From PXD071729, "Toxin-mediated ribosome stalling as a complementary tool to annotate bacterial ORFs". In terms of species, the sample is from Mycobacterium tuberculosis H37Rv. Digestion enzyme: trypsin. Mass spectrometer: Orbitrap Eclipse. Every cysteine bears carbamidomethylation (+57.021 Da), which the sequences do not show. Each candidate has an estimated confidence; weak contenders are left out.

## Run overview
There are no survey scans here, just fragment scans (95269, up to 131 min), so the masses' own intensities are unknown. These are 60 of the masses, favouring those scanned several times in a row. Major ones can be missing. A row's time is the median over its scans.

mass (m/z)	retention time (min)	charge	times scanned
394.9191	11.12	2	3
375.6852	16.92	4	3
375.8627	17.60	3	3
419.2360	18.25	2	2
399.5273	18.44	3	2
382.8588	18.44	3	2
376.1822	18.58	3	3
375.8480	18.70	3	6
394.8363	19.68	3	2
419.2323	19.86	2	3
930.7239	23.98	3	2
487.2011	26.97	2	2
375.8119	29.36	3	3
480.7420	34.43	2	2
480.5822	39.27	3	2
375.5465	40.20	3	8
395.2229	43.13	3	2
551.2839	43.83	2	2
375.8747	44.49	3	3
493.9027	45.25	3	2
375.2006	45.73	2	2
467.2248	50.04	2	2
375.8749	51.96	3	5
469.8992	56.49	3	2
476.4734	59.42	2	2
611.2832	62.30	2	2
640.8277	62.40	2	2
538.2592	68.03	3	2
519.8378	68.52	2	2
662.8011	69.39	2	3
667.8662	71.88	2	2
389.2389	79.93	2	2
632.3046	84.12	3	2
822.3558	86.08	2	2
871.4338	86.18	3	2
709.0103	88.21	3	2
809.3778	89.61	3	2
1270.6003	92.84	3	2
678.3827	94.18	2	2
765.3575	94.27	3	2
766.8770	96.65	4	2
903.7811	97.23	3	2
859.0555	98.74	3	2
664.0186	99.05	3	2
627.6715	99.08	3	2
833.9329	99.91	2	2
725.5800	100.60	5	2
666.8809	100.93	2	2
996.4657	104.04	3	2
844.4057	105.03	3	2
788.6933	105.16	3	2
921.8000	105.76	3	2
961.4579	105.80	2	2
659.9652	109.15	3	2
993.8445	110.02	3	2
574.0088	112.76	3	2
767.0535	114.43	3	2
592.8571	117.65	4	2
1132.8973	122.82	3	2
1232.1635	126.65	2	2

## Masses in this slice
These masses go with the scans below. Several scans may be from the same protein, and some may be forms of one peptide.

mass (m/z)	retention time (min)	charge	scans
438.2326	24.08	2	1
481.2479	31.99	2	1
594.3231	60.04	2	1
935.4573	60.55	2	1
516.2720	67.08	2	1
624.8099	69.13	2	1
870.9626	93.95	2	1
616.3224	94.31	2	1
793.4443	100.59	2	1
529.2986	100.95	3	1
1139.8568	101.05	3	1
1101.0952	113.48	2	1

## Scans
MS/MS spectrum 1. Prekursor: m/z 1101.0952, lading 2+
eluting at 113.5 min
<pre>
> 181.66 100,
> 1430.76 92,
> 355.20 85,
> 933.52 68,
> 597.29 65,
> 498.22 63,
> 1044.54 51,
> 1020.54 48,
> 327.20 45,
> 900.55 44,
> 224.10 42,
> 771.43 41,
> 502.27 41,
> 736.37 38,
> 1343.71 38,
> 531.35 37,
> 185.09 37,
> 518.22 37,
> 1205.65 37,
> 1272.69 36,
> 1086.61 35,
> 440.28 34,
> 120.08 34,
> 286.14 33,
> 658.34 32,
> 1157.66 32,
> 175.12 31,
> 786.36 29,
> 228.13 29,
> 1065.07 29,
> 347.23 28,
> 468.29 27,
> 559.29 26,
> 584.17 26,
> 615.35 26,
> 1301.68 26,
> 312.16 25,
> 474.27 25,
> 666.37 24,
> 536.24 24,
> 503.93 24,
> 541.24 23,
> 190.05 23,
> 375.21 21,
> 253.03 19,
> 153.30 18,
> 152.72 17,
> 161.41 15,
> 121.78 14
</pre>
Fragment assignments: 120.08 = Imm-F | 286.14 = internal DLG | 327.20 = a4 | 347.23 = y3 | 355.20 = b4 | 440.28 = a5 | 468.29 = b5 | 502.27 = internal PSGLF | 531.35 = y5 | 559.29 = internal PSGLFG | 615.35 = b6 | 771.43 = b8 | 900.55 = y9 | 1044.54 = b11 | 1086.61 = y11 | 1157.66 = y12 | 1272.69 = y13 | 1343.71 = y14 | 1430.76 = y15
Rank 1: LPSGLFGVSADAADLGAQALSLK
Confidence in the match: 99%
Protein: Probable diacyglycerol O-acyltransferase Tgs4 (tgs4, P9WKC3)

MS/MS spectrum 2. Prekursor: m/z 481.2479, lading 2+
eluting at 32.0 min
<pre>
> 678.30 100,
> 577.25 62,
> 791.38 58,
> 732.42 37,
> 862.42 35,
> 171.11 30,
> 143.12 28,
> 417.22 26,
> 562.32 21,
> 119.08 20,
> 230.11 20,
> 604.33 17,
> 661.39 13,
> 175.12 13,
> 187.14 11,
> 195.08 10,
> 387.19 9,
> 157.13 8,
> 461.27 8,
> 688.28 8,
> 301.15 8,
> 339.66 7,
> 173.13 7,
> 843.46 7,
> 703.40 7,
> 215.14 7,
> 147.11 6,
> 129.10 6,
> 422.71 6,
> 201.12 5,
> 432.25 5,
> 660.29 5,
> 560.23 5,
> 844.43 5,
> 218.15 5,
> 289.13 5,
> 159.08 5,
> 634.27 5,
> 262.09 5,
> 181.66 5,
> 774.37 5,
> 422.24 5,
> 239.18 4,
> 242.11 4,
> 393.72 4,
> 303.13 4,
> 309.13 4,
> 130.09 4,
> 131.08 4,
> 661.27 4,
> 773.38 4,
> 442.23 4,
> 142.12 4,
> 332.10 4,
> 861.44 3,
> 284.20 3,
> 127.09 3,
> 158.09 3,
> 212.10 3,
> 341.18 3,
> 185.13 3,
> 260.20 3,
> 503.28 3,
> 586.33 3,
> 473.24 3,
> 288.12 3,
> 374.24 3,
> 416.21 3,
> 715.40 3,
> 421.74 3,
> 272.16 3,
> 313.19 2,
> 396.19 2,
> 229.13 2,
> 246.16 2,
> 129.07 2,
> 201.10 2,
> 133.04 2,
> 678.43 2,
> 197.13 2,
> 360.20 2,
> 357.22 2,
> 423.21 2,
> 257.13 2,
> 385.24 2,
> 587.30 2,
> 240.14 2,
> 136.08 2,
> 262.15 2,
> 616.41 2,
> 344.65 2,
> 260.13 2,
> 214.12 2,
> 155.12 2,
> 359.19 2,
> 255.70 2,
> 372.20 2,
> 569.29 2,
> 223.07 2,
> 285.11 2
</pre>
Fragment assignments: 133.04 = Imm-C(cam) | 143.12 = a2 | 157.13 = internal AL-CO | 158.09 = y1-NH3 | 171.11 = b2 | 175.12 = y1 | 185.13 = internal AL | 187.14 = internal LT-CO | 197.13 = internal LT-H2O | 215.14 = internal LT | 229.13 = y2-NH3 | 246.16 = y2 | 262.09 = internal TC | 284.20 = b3 | 289.13 = y5 2+ | 332.10 = internal CGN | 339.66 = y6 2+ | 360.20 = y3 | 385.24 = b4 | 387.19 = y7-H2O 2+ | 396.19 = y7 2+ | 417.22 = y4 | 422.71 = y8-H2O 2+ | 423.21 = y8-NH3 2+ | 560.23 = y5-NH3 | 577.25 = y5 | 660.29 = y6-H2O | 661.27 = y6-NH3 | 678.30 = y6 | 773.38 = y7-H2O | 791.38 = y7 | 862.42 = y8
Rank 1: VALTCGNAR
Confidence in the match: 99%
Protein: Beta sliding clamp (dnaN, P9WNU1)
Another precursor seems to contribute: TQAVTSNLK [z=2] - 147.11 = y1 | 230.11 = b2 | 260.20 = y2 | 301.15 = b3 | 374.24 = y3 | 461.27 = y4 | 562.32 = y5 | 661.39 = y6 | 732.42 = y7

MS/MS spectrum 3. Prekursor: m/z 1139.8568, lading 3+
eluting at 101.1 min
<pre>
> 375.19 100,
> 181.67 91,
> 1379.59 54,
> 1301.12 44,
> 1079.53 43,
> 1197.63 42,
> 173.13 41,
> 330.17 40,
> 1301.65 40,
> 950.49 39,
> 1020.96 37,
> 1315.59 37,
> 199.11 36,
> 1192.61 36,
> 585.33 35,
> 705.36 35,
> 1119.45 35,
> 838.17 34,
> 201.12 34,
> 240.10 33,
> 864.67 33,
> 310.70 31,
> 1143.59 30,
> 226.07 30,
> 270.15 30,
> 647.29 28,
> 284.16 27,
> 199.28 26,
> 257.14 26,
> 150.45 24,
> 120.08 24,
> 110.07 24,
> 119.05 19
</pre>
Fragment assignments: 110.07 = Imm-H | 120.08 = Imm-F | 270.15 = internal PTA | 375.19 = y4 | 585.33 = y6 | 647.29 = b6 | 950.49 = y9 | 1079.53 = y10 | 1192.61 = y11 | 1315.59 = b12-CH4SO | 1379.59 = b12
Rank 1: ADFEALYHGDM(ox)LVEGDTSEQLEDLHPLPTAS as its M+1 isotope
Confidence in the match: 60%
Protein: Uncharacterized protein (A4S10_01220, A0A0E8NL02), if the peptide is right

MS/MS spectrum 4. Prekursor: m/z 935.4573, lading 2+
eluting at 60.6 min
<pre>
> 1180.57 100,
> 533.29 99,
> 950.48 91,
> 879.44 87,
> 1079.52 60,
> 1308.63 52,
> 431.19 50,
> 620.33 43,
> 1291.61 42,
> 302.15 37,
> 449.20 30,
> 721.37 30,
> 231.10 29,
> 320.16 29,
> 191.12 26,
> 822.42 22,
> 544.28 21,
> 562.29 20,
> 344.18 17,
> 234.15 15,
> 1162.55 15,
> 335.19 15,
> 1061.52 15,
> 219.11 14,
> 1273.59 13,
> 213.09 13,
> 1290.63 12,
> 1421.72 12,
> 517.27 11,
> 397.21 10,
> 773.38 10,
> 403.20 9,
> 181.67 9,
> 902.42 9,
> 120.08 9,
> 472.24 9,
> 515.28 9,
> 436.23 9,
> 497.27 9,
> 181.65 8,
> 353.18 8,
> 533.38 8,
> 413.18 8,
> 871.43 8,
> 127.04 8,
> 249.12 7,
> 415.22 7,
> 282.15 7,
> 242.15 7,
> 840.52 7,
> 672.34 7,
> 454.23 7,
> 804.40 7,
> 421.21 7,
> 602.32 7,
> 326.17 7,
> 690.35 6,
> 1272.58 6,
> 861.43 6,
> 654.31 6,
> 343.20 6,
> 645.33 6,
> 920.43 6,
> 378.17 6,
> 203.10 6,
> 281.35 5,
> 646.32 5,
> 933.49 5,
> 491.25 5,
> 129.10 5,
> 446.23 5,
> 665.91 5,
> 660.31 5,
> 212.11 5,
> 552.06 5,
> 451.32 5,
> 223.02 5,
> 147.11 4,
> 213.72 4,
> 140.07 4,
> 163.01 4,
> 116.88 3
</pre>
Fragment assignments: 120.08 = Imm-F | 129.10 = y1-H2O | 147.11 = y1 | 191.12 = a2 | 203.10 = internal TT | 213.09 = internal TE-H2O | 219.11 = b2 | 231.10 = internal TE | 234.15 = y2 | 242.15 = internal LQ | 249.12 = internal FT | 302.15 = b3-H2O | 320.16 = b3 | 326.17 = internal TEL-H2O | 335.19 = y3 | 343.20 = internal LQT | 344.18 = internal TEL | 378.17 = internal FTE | 421.21 = a4 | 431.19 = b4-H2O | 449.20 = b4 | 472.24 = internal TELQ | 515.28 = y5-H2O | 533.29 = y5 | 544.28 = b5-H2O | 562.29 = b5 | 602.32 = y6-H2O | 620.33 = y6 | 672.34 = b6-H2O | 690.35 = b6 | 721.37 = y7 | 773.38 = b7-H2O | 822.42 = y8 | 861.43 = y9-H2O | 879.44 = y9 | 902.42 = b8-H2O | 920.43 = b8 | 950.48 = y10 | 1061.52 = y11-H2O | 1079.52 = y11 | 1162.55 = y12-H2O | 1180.57 = y12 | 1291.61 = y13-NH3 | 1308.63 = y13 | 1421.72 = y14
Rank 1: AFTELQTEAGTTSPTTSK
Confidence in the match: 99%
Protein: Probable diacyglycerol O-acyltransferase Tgs4 (tgs4, P9WKC3)

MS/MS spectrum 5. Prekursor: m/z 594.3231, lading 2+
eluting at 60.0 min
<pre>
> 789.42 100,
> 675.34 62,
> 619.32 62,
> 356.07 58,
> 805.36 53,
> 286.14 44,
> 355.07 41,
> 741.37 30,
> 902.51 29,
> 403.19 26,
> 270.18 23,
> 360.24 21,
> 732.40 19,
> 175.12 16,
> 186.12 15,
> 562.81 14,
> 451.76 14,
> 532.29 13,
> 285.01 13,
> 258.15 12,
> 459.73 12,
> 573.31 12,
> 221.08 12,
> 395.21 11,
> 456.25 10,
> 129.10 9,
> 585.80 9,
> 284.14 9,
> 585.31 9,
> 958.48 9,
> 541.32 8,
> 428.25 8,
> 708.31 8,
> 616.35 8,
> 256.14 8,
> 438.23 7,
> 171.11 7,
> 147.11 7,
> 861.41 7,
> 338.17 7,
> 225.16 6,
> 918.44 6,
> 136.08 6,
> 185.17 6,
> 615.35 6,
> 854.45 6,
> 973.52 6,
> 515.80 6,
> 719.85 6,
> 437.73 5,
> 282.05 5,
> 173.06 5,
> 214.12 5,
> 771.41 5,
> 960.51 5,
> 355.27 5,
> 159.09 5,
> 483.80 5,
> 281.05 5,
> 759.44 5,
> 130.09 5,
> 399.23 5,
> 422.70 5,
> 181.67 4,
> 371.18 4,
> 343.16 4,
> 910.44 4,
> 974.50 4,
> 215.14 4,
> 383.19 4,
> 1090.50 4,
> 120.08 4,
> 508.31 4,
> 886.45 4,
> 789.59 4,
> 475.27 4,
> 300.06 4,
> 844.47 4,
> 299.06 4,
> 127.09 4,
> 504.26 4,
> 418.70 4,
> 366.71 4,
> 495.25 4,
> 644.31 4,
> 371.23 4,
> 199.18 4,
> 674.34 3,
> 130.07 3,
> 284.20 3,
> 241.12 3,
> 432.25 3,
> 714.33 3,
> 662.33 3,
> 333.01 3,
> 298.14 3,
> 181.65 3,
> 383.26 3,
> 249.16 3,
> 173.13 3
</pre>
Fragment assignments: 173.06 = b2 | 175.12 = y1 | 258.15 = a3 | 284.20 = internal GLL | 286.14 = b3 | 360.24 = y3 | 366.71 = y7 2+ | 371.23 = a4 | 395.21 = y8 2+ | 399.23 = b4 | 428.25 = a5 | 438.23 = b5-H2O | 451.76 = y9 2+ | 456.25 = b5 | 475.27 = y4 | 532.29 = y5 | 619.32 = y6 | 732.40 = y7 | 771.41 = y8-H2O | 789.42 = y8 | 902.51 = y9
Rank 1: DGLLGISGN(deam)GKR
Confidence in the match: 99%
Protein: Beta sliding clamp (dnaN, P9WNU1)

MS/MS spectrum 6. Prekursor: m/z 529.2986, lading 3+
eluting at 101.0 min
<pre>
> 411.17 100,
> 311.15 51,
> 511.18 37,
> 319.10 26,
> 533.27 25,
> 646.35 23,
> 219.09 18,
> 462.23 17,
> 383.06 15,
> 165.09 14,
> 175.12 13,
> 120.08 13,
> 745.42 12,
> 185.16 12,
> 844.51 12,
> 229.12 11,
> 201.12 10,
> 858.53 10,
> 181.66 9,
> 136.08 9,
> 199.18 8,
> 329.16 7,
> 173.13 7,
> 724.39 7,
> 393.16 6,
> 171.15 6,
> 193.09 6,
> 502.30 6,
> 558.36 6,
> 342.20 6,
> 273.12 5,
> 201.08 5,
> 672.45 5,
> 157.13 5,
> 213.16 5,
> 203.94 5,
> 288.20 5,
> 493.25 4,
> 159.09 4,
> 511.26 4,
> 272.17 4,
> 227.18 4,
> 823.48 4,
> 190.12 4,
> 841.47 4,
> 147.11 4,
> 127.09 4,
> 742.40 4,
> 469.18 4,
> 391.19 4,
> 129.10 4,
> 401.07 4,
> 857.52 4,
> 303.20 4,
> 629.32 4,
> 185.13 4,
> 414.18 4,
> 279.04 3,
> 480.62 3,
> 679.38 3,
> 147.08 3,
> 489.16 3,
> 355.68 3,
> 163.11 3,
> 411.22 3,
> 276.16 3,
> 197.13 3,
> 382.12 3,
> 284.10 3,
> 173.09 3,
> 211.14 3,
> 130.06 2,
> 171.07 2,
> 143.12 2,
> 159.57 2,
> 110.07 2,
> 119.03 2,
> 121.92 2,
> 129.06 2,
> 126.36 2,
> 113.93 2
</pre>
Fragment assignments: 175.12 = y1 | 201.12 = a2 | 229.12 = b2 | 273.12 = y2-NH3 | 342.20 = b3 | 391.19 = y3 | 462.23 = y4 | 533.27 = y5 | 629.32 = y6-NH3 | 646.35 = y6 | 679.38 = y13 2+ | 724.39 = b7-H2O | 742.40 = b7 | 745.42 = y7 | 841.47 = b8
Rank 1: VEILGETVVLAATDR
Confidence in the match: 99%
Protein: Beta sliding clamp (dnaN, P9WNU1)

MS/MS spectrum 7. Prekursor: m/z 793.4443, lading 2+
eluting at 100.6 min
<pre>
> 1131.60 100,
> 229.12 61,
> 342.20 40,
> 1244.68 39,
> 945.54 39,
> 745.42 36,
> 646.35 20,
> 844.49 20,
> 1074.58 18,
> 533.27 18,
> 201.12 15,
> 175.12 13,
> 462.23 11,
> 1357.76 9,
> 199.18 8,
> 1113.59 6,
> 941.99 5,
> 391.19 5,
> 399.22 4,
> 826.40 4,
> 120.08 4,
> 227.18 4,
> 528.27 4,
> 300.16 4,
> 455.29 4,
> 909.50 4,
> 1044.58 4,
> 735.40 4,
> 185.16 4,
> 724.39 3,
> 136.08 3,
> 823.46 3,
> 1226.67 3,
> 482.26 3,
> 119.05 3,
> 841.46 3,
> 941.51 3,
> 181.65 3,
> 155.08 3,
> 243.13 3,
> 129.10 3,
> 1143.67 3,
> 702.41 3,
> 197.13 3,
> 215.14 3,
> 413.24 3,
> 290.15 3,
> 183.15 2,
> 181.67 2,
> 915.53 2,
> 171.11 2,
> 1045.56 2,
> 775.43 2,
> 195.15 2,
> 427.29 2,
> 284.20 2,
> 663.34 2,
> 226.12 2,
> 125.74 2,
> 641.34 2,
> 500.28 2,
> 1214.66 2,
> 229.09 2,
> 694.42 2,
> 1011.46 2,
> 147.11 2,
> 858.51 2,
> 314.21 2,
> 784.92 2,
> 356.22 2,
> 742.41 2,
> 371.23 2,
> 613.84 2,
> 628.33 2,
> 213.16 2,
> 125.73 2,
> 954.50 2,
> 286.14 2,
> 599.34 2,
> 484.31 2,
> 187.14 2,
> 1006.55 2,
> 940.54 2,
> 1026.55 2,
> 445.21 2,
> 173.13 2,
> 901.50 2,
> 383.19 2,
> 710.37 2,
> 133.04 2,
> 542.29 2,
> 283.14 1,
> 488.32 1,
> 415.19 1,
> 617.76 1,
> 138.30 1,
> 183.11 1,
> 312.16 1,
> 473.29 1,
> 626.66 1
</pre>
The same neutral mass as scan 6, in a different charge state and at about the same time. The peaks in common include scan 6's b7, b8, y1, y3, y4, y5, y6 and y7.
Fragment assignments: 171.11 = internal LG | 175.12 = y1 | 185.16 = internal VL-CO | 199.18 = internal IL-CO | 201.12 = a2 | 213.16 = internal VL | 215.14 = internal EI-CO | 227.18 = internal IL | 229.12 = b2 | 243.13 = internal EI | 284.20 = internal ILG | 290.15 = y2 | 300.16 = internal LGE | 314.21 = a3 | 342.20 = b3 | 356.22 = internal EIL | 391.19 = y3 | 413.24 = internal EILG | 427.29 = a4 | 445.21 = y4-NH3 | 455.29 = b4 | 462.23 = y4 | 533.27 = y5 | 613.84 = y12-H2O 2+ | 641.34 = b6 | 646.35 = y6 | 724.39 = b7-H2O | 735.40 = y14-NH3 2+ | 742.41 = b7 | 745.42 = y7 | 784.92 = precursor-NH3 2+ | 823.46 = b8-H2O | 841.46 = b8 | 844.49 = y8 | 940.54 = b9 | 945.54 = y9 | 1074.58 = y10 | 1113.59 = y11-H2O | 1131.60 = y11 | 1226.67 = y12-H2O | 1244.68 = y12 | 1357.76 = y13
Rank 1: VEILGETVVLAATDR
Confidence in the match: 99%
Protein: Beta sliding clamp (dnaN, P9WNU1)

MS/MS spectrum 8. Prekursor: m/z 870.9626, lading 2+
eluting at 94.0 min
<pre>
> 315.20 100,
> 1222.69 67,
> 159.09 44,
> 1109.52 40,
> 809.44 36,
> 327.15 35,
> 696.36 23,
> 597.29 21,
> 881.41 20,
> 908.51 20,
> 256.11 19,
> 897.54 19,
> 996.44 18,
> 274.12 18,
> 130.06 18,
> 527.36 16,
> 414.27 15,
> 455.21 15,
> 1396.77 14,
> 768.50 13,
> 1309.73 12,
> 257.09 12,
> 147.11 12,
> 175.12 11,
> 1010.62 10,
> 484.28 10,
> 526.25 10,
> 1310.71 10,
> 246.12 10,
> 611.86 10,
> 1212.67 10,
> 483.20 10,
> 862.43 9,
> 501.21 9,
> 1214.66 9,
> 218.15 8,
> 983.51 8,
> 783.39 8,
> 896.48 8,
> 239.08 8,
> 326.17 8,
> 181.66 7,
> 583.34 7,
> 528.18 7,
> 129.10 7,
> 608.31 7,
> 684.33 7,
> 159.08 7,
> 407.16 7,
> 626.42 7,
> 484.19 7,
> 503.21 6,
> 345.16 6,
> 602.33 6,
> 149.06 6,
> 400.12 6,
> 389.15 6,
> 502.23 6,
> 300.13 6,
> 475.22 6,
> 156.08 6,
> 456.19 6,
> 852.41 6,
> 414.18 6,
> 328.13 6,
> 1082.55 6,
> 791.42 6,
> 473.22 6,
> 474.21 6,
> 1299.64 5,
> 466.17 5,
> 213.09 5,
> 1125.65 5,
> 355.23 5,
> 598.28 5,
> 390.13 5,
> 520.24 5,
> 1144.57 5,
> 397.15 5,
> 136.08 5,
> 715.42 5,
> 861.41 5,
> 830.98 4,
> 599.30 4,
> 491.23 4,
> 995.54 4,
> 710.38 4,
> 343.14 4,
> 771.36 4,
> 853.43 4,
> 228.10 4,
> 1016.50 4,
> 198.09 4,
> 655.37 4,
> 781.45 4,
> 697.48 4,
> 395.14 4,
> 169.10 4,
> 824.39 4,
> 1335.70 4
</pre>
Fragment assignments: 129.10 = y1-H2O | 147.11 = y1 | 159.08 = internal SA | 159.09 = Imm-W | 169.10 = internal PA | 213.09 = internal PD | 218.15 = y2 | 246.12 = a2 | 256.11 = b2-H2O | 274.12 = b2 | 315.20 = y3 | 326.17 = internal PDI | 327.15 = b3-H2O | 345.16 = b3 | 355.23 = internal AAVL | 414.18 = b4-H2O | 414.27 = y4 | 455.21 = internal PDIE | 501.21 = b5-H2O | 526.25 = internal PDIEA | 527.36 = y5 | 597.29 = internal PDIEAA | 611.86 = y12 2+ | 626.42 = y6 | 655.37 = y13 2+ | 768.50 = y8 | 897.54 = y9 | 1010.62 = y10 | 1125.65 = y11 | 1222.69 = y12 | 1309.73 = y13 | 1396.77 = y14
Rank 1: WSASSPDIEAAVLVPAK
Confidence in the match: 99%
Protein: Beta sliding clamp (dnaN, P9WNU1)
Another precursor seems to contribute: QYDLILDGTDNFATR [z=2] - 175.12 = y1 | 407.16 = b3 | 608.31 = y5 | 824.39 = y7 | 881.41 = y8 | 996.44 = y9 | 1109.52 = y10 | 1335.70 = y12

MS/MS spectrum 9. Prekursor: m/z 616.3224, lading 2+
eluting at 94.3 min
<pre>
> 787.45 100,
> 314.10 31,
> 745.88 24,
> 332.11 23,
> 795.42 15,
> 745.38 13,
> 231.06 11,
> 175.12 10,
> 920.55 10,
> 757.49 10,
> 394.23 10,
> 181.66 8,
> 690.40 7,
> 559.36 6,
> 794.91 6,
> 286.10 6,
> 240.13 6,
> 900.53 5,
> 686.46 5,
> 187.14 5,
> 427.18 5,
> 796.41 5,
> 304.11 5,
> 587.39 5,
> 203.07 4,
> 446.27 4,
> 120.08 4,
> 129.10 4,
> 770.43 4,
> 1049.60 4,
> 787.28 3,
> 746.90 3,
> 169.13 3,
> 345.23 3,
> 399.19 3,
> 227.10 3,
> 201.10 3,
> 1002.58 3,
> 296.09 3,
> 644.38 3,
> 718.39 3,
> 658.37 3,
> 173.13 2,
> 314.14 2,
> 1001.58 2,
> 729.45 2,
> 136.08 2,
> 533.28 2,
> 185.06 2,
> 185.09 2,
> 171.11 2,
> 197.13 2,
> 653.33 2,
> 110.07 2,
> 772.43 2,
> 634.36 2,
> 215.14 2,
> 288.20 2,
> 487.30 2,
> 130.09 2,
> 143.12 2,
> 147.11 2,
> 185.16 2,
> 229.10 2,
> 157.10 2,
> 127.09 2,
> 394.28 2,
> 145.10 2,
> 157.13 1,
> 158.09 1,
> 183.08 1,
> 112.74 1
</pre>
Fragment assignments: 143.12 = internal GI-CO | 158.09 = y1-NH3 | 171.11 = internal GI | 175.12 = y1 | 187.14 = internal TL-CO | 197.13 = internal TL-H2O | 201.10 = internal PM-CO | 203.07 = a2 | 215.14 = internal TL | 229.10 = internal PM | 231.06 = b2 | 288.20 = y2 | 304.11 = a3 | 314.10 = b3-H2O | 332.11 = b3 | 345.23 = y3 | 394.23 = y7 2+ | 427.18 = b4-H2O | 446.27 = y4 | 559.36 = y5 | 690.40 = y6 | 787.45 = y7 | 900.53 = y8 | 1001.58 = y9
Rank 1: DDTLPMLTGIR
Confidence in the match: 99%
Protein: Beta sliding clamp (dnaN, P9WNU1)

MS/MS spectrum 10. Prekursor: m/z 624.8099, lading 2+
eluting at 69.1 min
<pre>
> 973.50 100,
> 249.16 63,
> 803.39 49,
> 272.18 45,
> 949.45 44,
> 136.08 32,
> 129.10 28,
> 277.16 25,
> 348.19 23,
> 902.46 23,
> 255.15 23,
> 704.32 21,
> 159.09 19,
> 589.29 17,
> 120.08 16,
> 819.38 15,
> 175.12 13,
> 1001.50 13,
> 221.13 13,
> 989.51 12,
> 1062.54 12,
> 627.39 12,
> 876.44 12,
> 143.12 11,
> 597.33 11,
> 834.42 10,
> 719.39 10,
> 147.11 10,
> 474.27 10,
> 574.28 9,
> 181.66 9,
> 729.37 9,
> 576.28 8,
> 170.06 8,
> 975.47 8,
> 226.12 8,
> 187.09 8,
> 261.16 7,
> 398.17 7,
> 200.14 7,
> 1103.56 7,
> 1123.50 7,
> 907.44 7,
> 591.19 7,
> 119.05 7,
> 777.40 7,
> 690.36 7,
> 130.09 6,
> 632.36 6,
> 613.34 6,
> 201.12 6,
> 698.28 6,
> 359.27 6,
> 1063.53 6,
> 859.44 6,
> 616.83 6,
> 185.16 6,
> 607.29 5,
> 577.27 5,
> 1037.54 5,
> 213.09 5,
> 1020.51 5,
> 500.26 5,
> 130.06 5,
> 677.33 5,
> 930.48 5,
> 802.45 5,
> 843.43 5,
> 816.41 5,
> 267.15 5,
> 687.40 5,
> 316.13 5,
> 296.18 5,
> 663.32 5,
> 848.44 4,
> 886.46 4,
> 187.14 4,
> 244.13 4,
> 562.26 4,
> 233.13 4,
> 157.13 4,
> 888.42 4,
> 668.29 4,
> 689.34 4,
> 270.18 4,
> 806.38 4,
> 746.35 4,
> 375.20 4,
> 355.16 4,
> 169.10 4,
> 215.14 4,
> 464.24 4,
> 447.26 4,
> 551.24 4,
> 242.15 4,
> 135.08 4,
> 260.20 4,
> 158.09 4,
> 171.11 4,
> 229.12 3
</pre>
Fragment assignments: 129.10 = y1-H2O | 130.09 = y1-NH3 | 147.11 = y1 | 159.09 = Imm-W | 260.20 = y2 | 272.18 = a2 | 359.27 = y3 | 632.36 = y6 | 719.39 = y7 | 816.41 = y8-H2O | 834.42 = y8 | 949.45 = y9 | 1062.54 = y10
Rank 1: WIDDSSADVIK
Confidence in the match: 99%
Protein: Uncharacterized protein (A4S10_01220, A0A0E8NL02)
Another precursor seems to contribute: YIAVVDDVAER [z=2] - 175.12 = y1 | 277.16 = b2 | 348.19 = b3 | 375.20 = y3 | 589.29 = y5 | 704.32 = y6 | 803.39 = y7 | 902.46 = y8 | 973.50 = y9

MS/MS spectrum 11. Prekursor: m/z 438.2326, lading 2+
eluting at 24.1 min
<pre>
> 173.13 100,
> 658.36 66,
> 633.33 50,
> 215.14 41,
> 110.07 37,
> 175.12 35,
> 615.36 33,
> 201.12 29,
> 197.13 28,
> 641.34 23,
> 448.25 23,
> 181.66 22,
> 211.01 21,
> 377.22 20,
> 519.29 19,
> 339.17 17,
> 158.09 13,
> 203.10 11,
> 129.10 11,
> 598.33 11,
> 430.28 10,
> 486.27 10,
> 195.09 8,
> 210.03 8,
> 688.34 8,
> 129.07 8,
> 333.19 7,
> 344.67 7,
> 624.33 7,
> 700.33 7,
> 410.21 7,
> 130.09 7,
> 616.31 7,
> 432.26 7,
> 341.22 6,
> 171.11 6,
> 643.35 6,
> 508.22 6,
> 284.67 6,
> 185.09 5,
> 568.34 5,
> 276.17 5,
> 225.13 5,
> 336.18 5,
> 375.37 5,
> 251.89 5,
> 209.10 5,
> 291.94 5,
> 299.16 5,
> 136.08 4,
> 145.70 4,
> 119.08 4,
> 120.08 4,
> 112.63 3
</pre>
Fragment assignments: 158.09 = y1-NH3 | 175.12 = y1 | 215.14 = a2 | 225.13 = b2-H2O | 276.17 = y2 | 339.17 = b3-H2O | 377.22 = y3 | 410.21 = b4-H2O | 448.25 = y4 | 519.29 = y5 | 616.31 = y6-NH3 | 633.33 = y6
Rank 1: EINAATTR
Confidence in the match: 99%
Protein: Probable diacyglycerol O-acyltransferase Tgs4 (tgs4, P9WKC3)

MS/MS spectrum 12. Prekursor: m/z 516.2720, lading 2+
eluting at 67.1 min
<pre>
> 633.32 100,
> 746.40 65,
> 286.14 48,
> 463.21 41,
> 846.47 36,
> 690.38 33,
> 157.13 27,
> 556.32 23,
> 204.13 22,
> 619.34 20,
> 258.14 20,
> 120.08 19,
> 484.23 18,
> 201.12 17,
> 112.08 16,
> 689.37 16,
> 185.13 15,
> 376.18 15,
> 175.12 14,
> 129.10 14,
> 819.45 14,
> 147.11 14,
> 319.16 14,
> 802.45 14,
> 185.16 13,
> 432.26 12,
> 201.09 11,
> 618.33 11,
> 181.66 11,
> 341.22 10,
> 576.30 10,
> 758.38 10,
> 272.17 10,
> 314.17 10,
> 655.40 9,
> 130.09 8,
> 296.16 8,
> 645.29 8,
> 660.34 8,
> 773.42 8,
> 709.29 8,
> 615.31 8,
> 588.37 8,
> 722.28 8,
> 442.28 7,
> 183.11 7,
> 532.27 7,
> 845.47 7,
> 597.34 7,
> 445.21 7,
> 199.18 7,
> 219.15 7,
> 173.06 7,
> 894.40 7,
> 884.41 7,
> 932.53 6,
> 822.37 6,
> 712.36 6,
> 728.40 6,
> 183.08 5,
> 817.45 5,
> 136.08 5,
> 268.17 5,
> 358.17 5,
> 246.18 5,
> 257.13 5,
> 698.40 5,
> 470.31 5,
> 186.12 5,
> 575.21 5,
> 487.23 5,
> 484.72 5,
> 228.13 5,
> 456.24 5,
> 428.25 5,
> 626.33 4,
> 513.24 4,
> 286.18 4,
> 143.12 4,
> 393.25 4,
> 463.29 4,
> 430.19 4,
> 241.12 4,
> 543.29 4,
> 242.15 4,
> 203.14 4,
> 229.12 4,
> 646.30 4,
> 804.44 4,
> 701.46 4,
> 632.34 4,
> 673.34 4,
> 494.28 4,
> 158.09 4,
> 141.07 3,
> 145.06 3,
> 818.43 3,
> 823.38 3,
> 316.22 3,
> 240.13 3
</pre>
Compared with scan 5, the neutral mass is about 156.10 Da lighter. Recurring here: scan 5's b2, b3 and b5. Shifted by that mass: scan 5's y3 to 204.13 (y2 here), y4 to 319.16 (y3 here), y5 to 376.18 (y4 here), y6 to 463.21 (y5 here), y7 to 576.30 (y6 here).
Fragment assignments: 129.10 = y1-H2O | 130.09 = y1-NH3 | 145.06 = a2 | 147.11 = y1 | 173.06 = b2 | 186.12 = y2-H2O | 204.13 = y2 | 258.14 = a3 | 286.14 = b3 | 319.16 = y3 | 341.22 = internal GLLG | 358.17 = y4-H2O | 376.18 = y4 | 428.25 = a5 | 445.21 = y5-H2O | 456.24 = b5 | 463.21 = y5 | 576.30 = y6 | 615.31 = y7-H2O | 633.32 = y7 | 728.40 = y8-H2O | 746.40 = y8
Rank 1: DGLLGISGN(deam)GK
Confidence in the match: 99%
Protein: Beta sliding clamp (dnaN, P9WNU1)

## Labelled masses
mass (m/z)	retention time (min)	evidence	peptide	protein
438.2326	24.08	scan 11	EINAATTR	tgs4
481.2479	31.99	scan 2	VALTCGNAR	dnaN
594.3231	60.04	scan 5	DGLLGISGN(deam)GKR	dnaN
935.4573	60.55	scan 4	AFTELQTEAGTTSPTTSK	tgs4
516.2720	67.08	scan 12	DGLLGISGN(deam)GK	dnaN
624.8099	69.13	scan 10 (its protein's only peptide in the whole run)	WIDDSSADVIK	Uncharacterized protein (A0A0E8NL02) (rests on one peptide)
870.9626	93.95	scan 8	WSASSPDIEAAVLVPAK	dnaN
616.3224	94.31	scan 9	DDTLPMLTGIR	dnaN
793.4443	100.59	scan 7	VEILGETVVLAATDR	dnaN
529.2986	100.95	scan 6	VEILGETVVLAATDR	dnaN
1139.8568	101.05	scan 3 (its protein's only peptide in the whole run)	ADFEALYHGDM(ox)LVEGDTSEQLEDLHPLPTAS as its M+1 isotope (uncertain)	Uncharacterized protein (A0A0E8NL02), if the peptide is right (rests on one peptide)
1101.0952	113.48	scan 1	LPSGLFGVSADAADLGAQALSLK	tgs4

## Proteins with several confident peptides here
- Scans 1, 4 and 11: 3 peptides of Probable diacyglycerol O-acyltransferase Tgs4 (tgs4, P9WKC3). These scans cover residues 200-222, 336-343 and 453-470 of its 474 residues.
- Scans 2, 5, 6, 7, 8, 9 and 12: 6 peptides of Beta sliding clamp (dnaN, P9WNU1). These scans cover residues 107-115, 158-183, 193-209 and 237-248 of its 402 residues.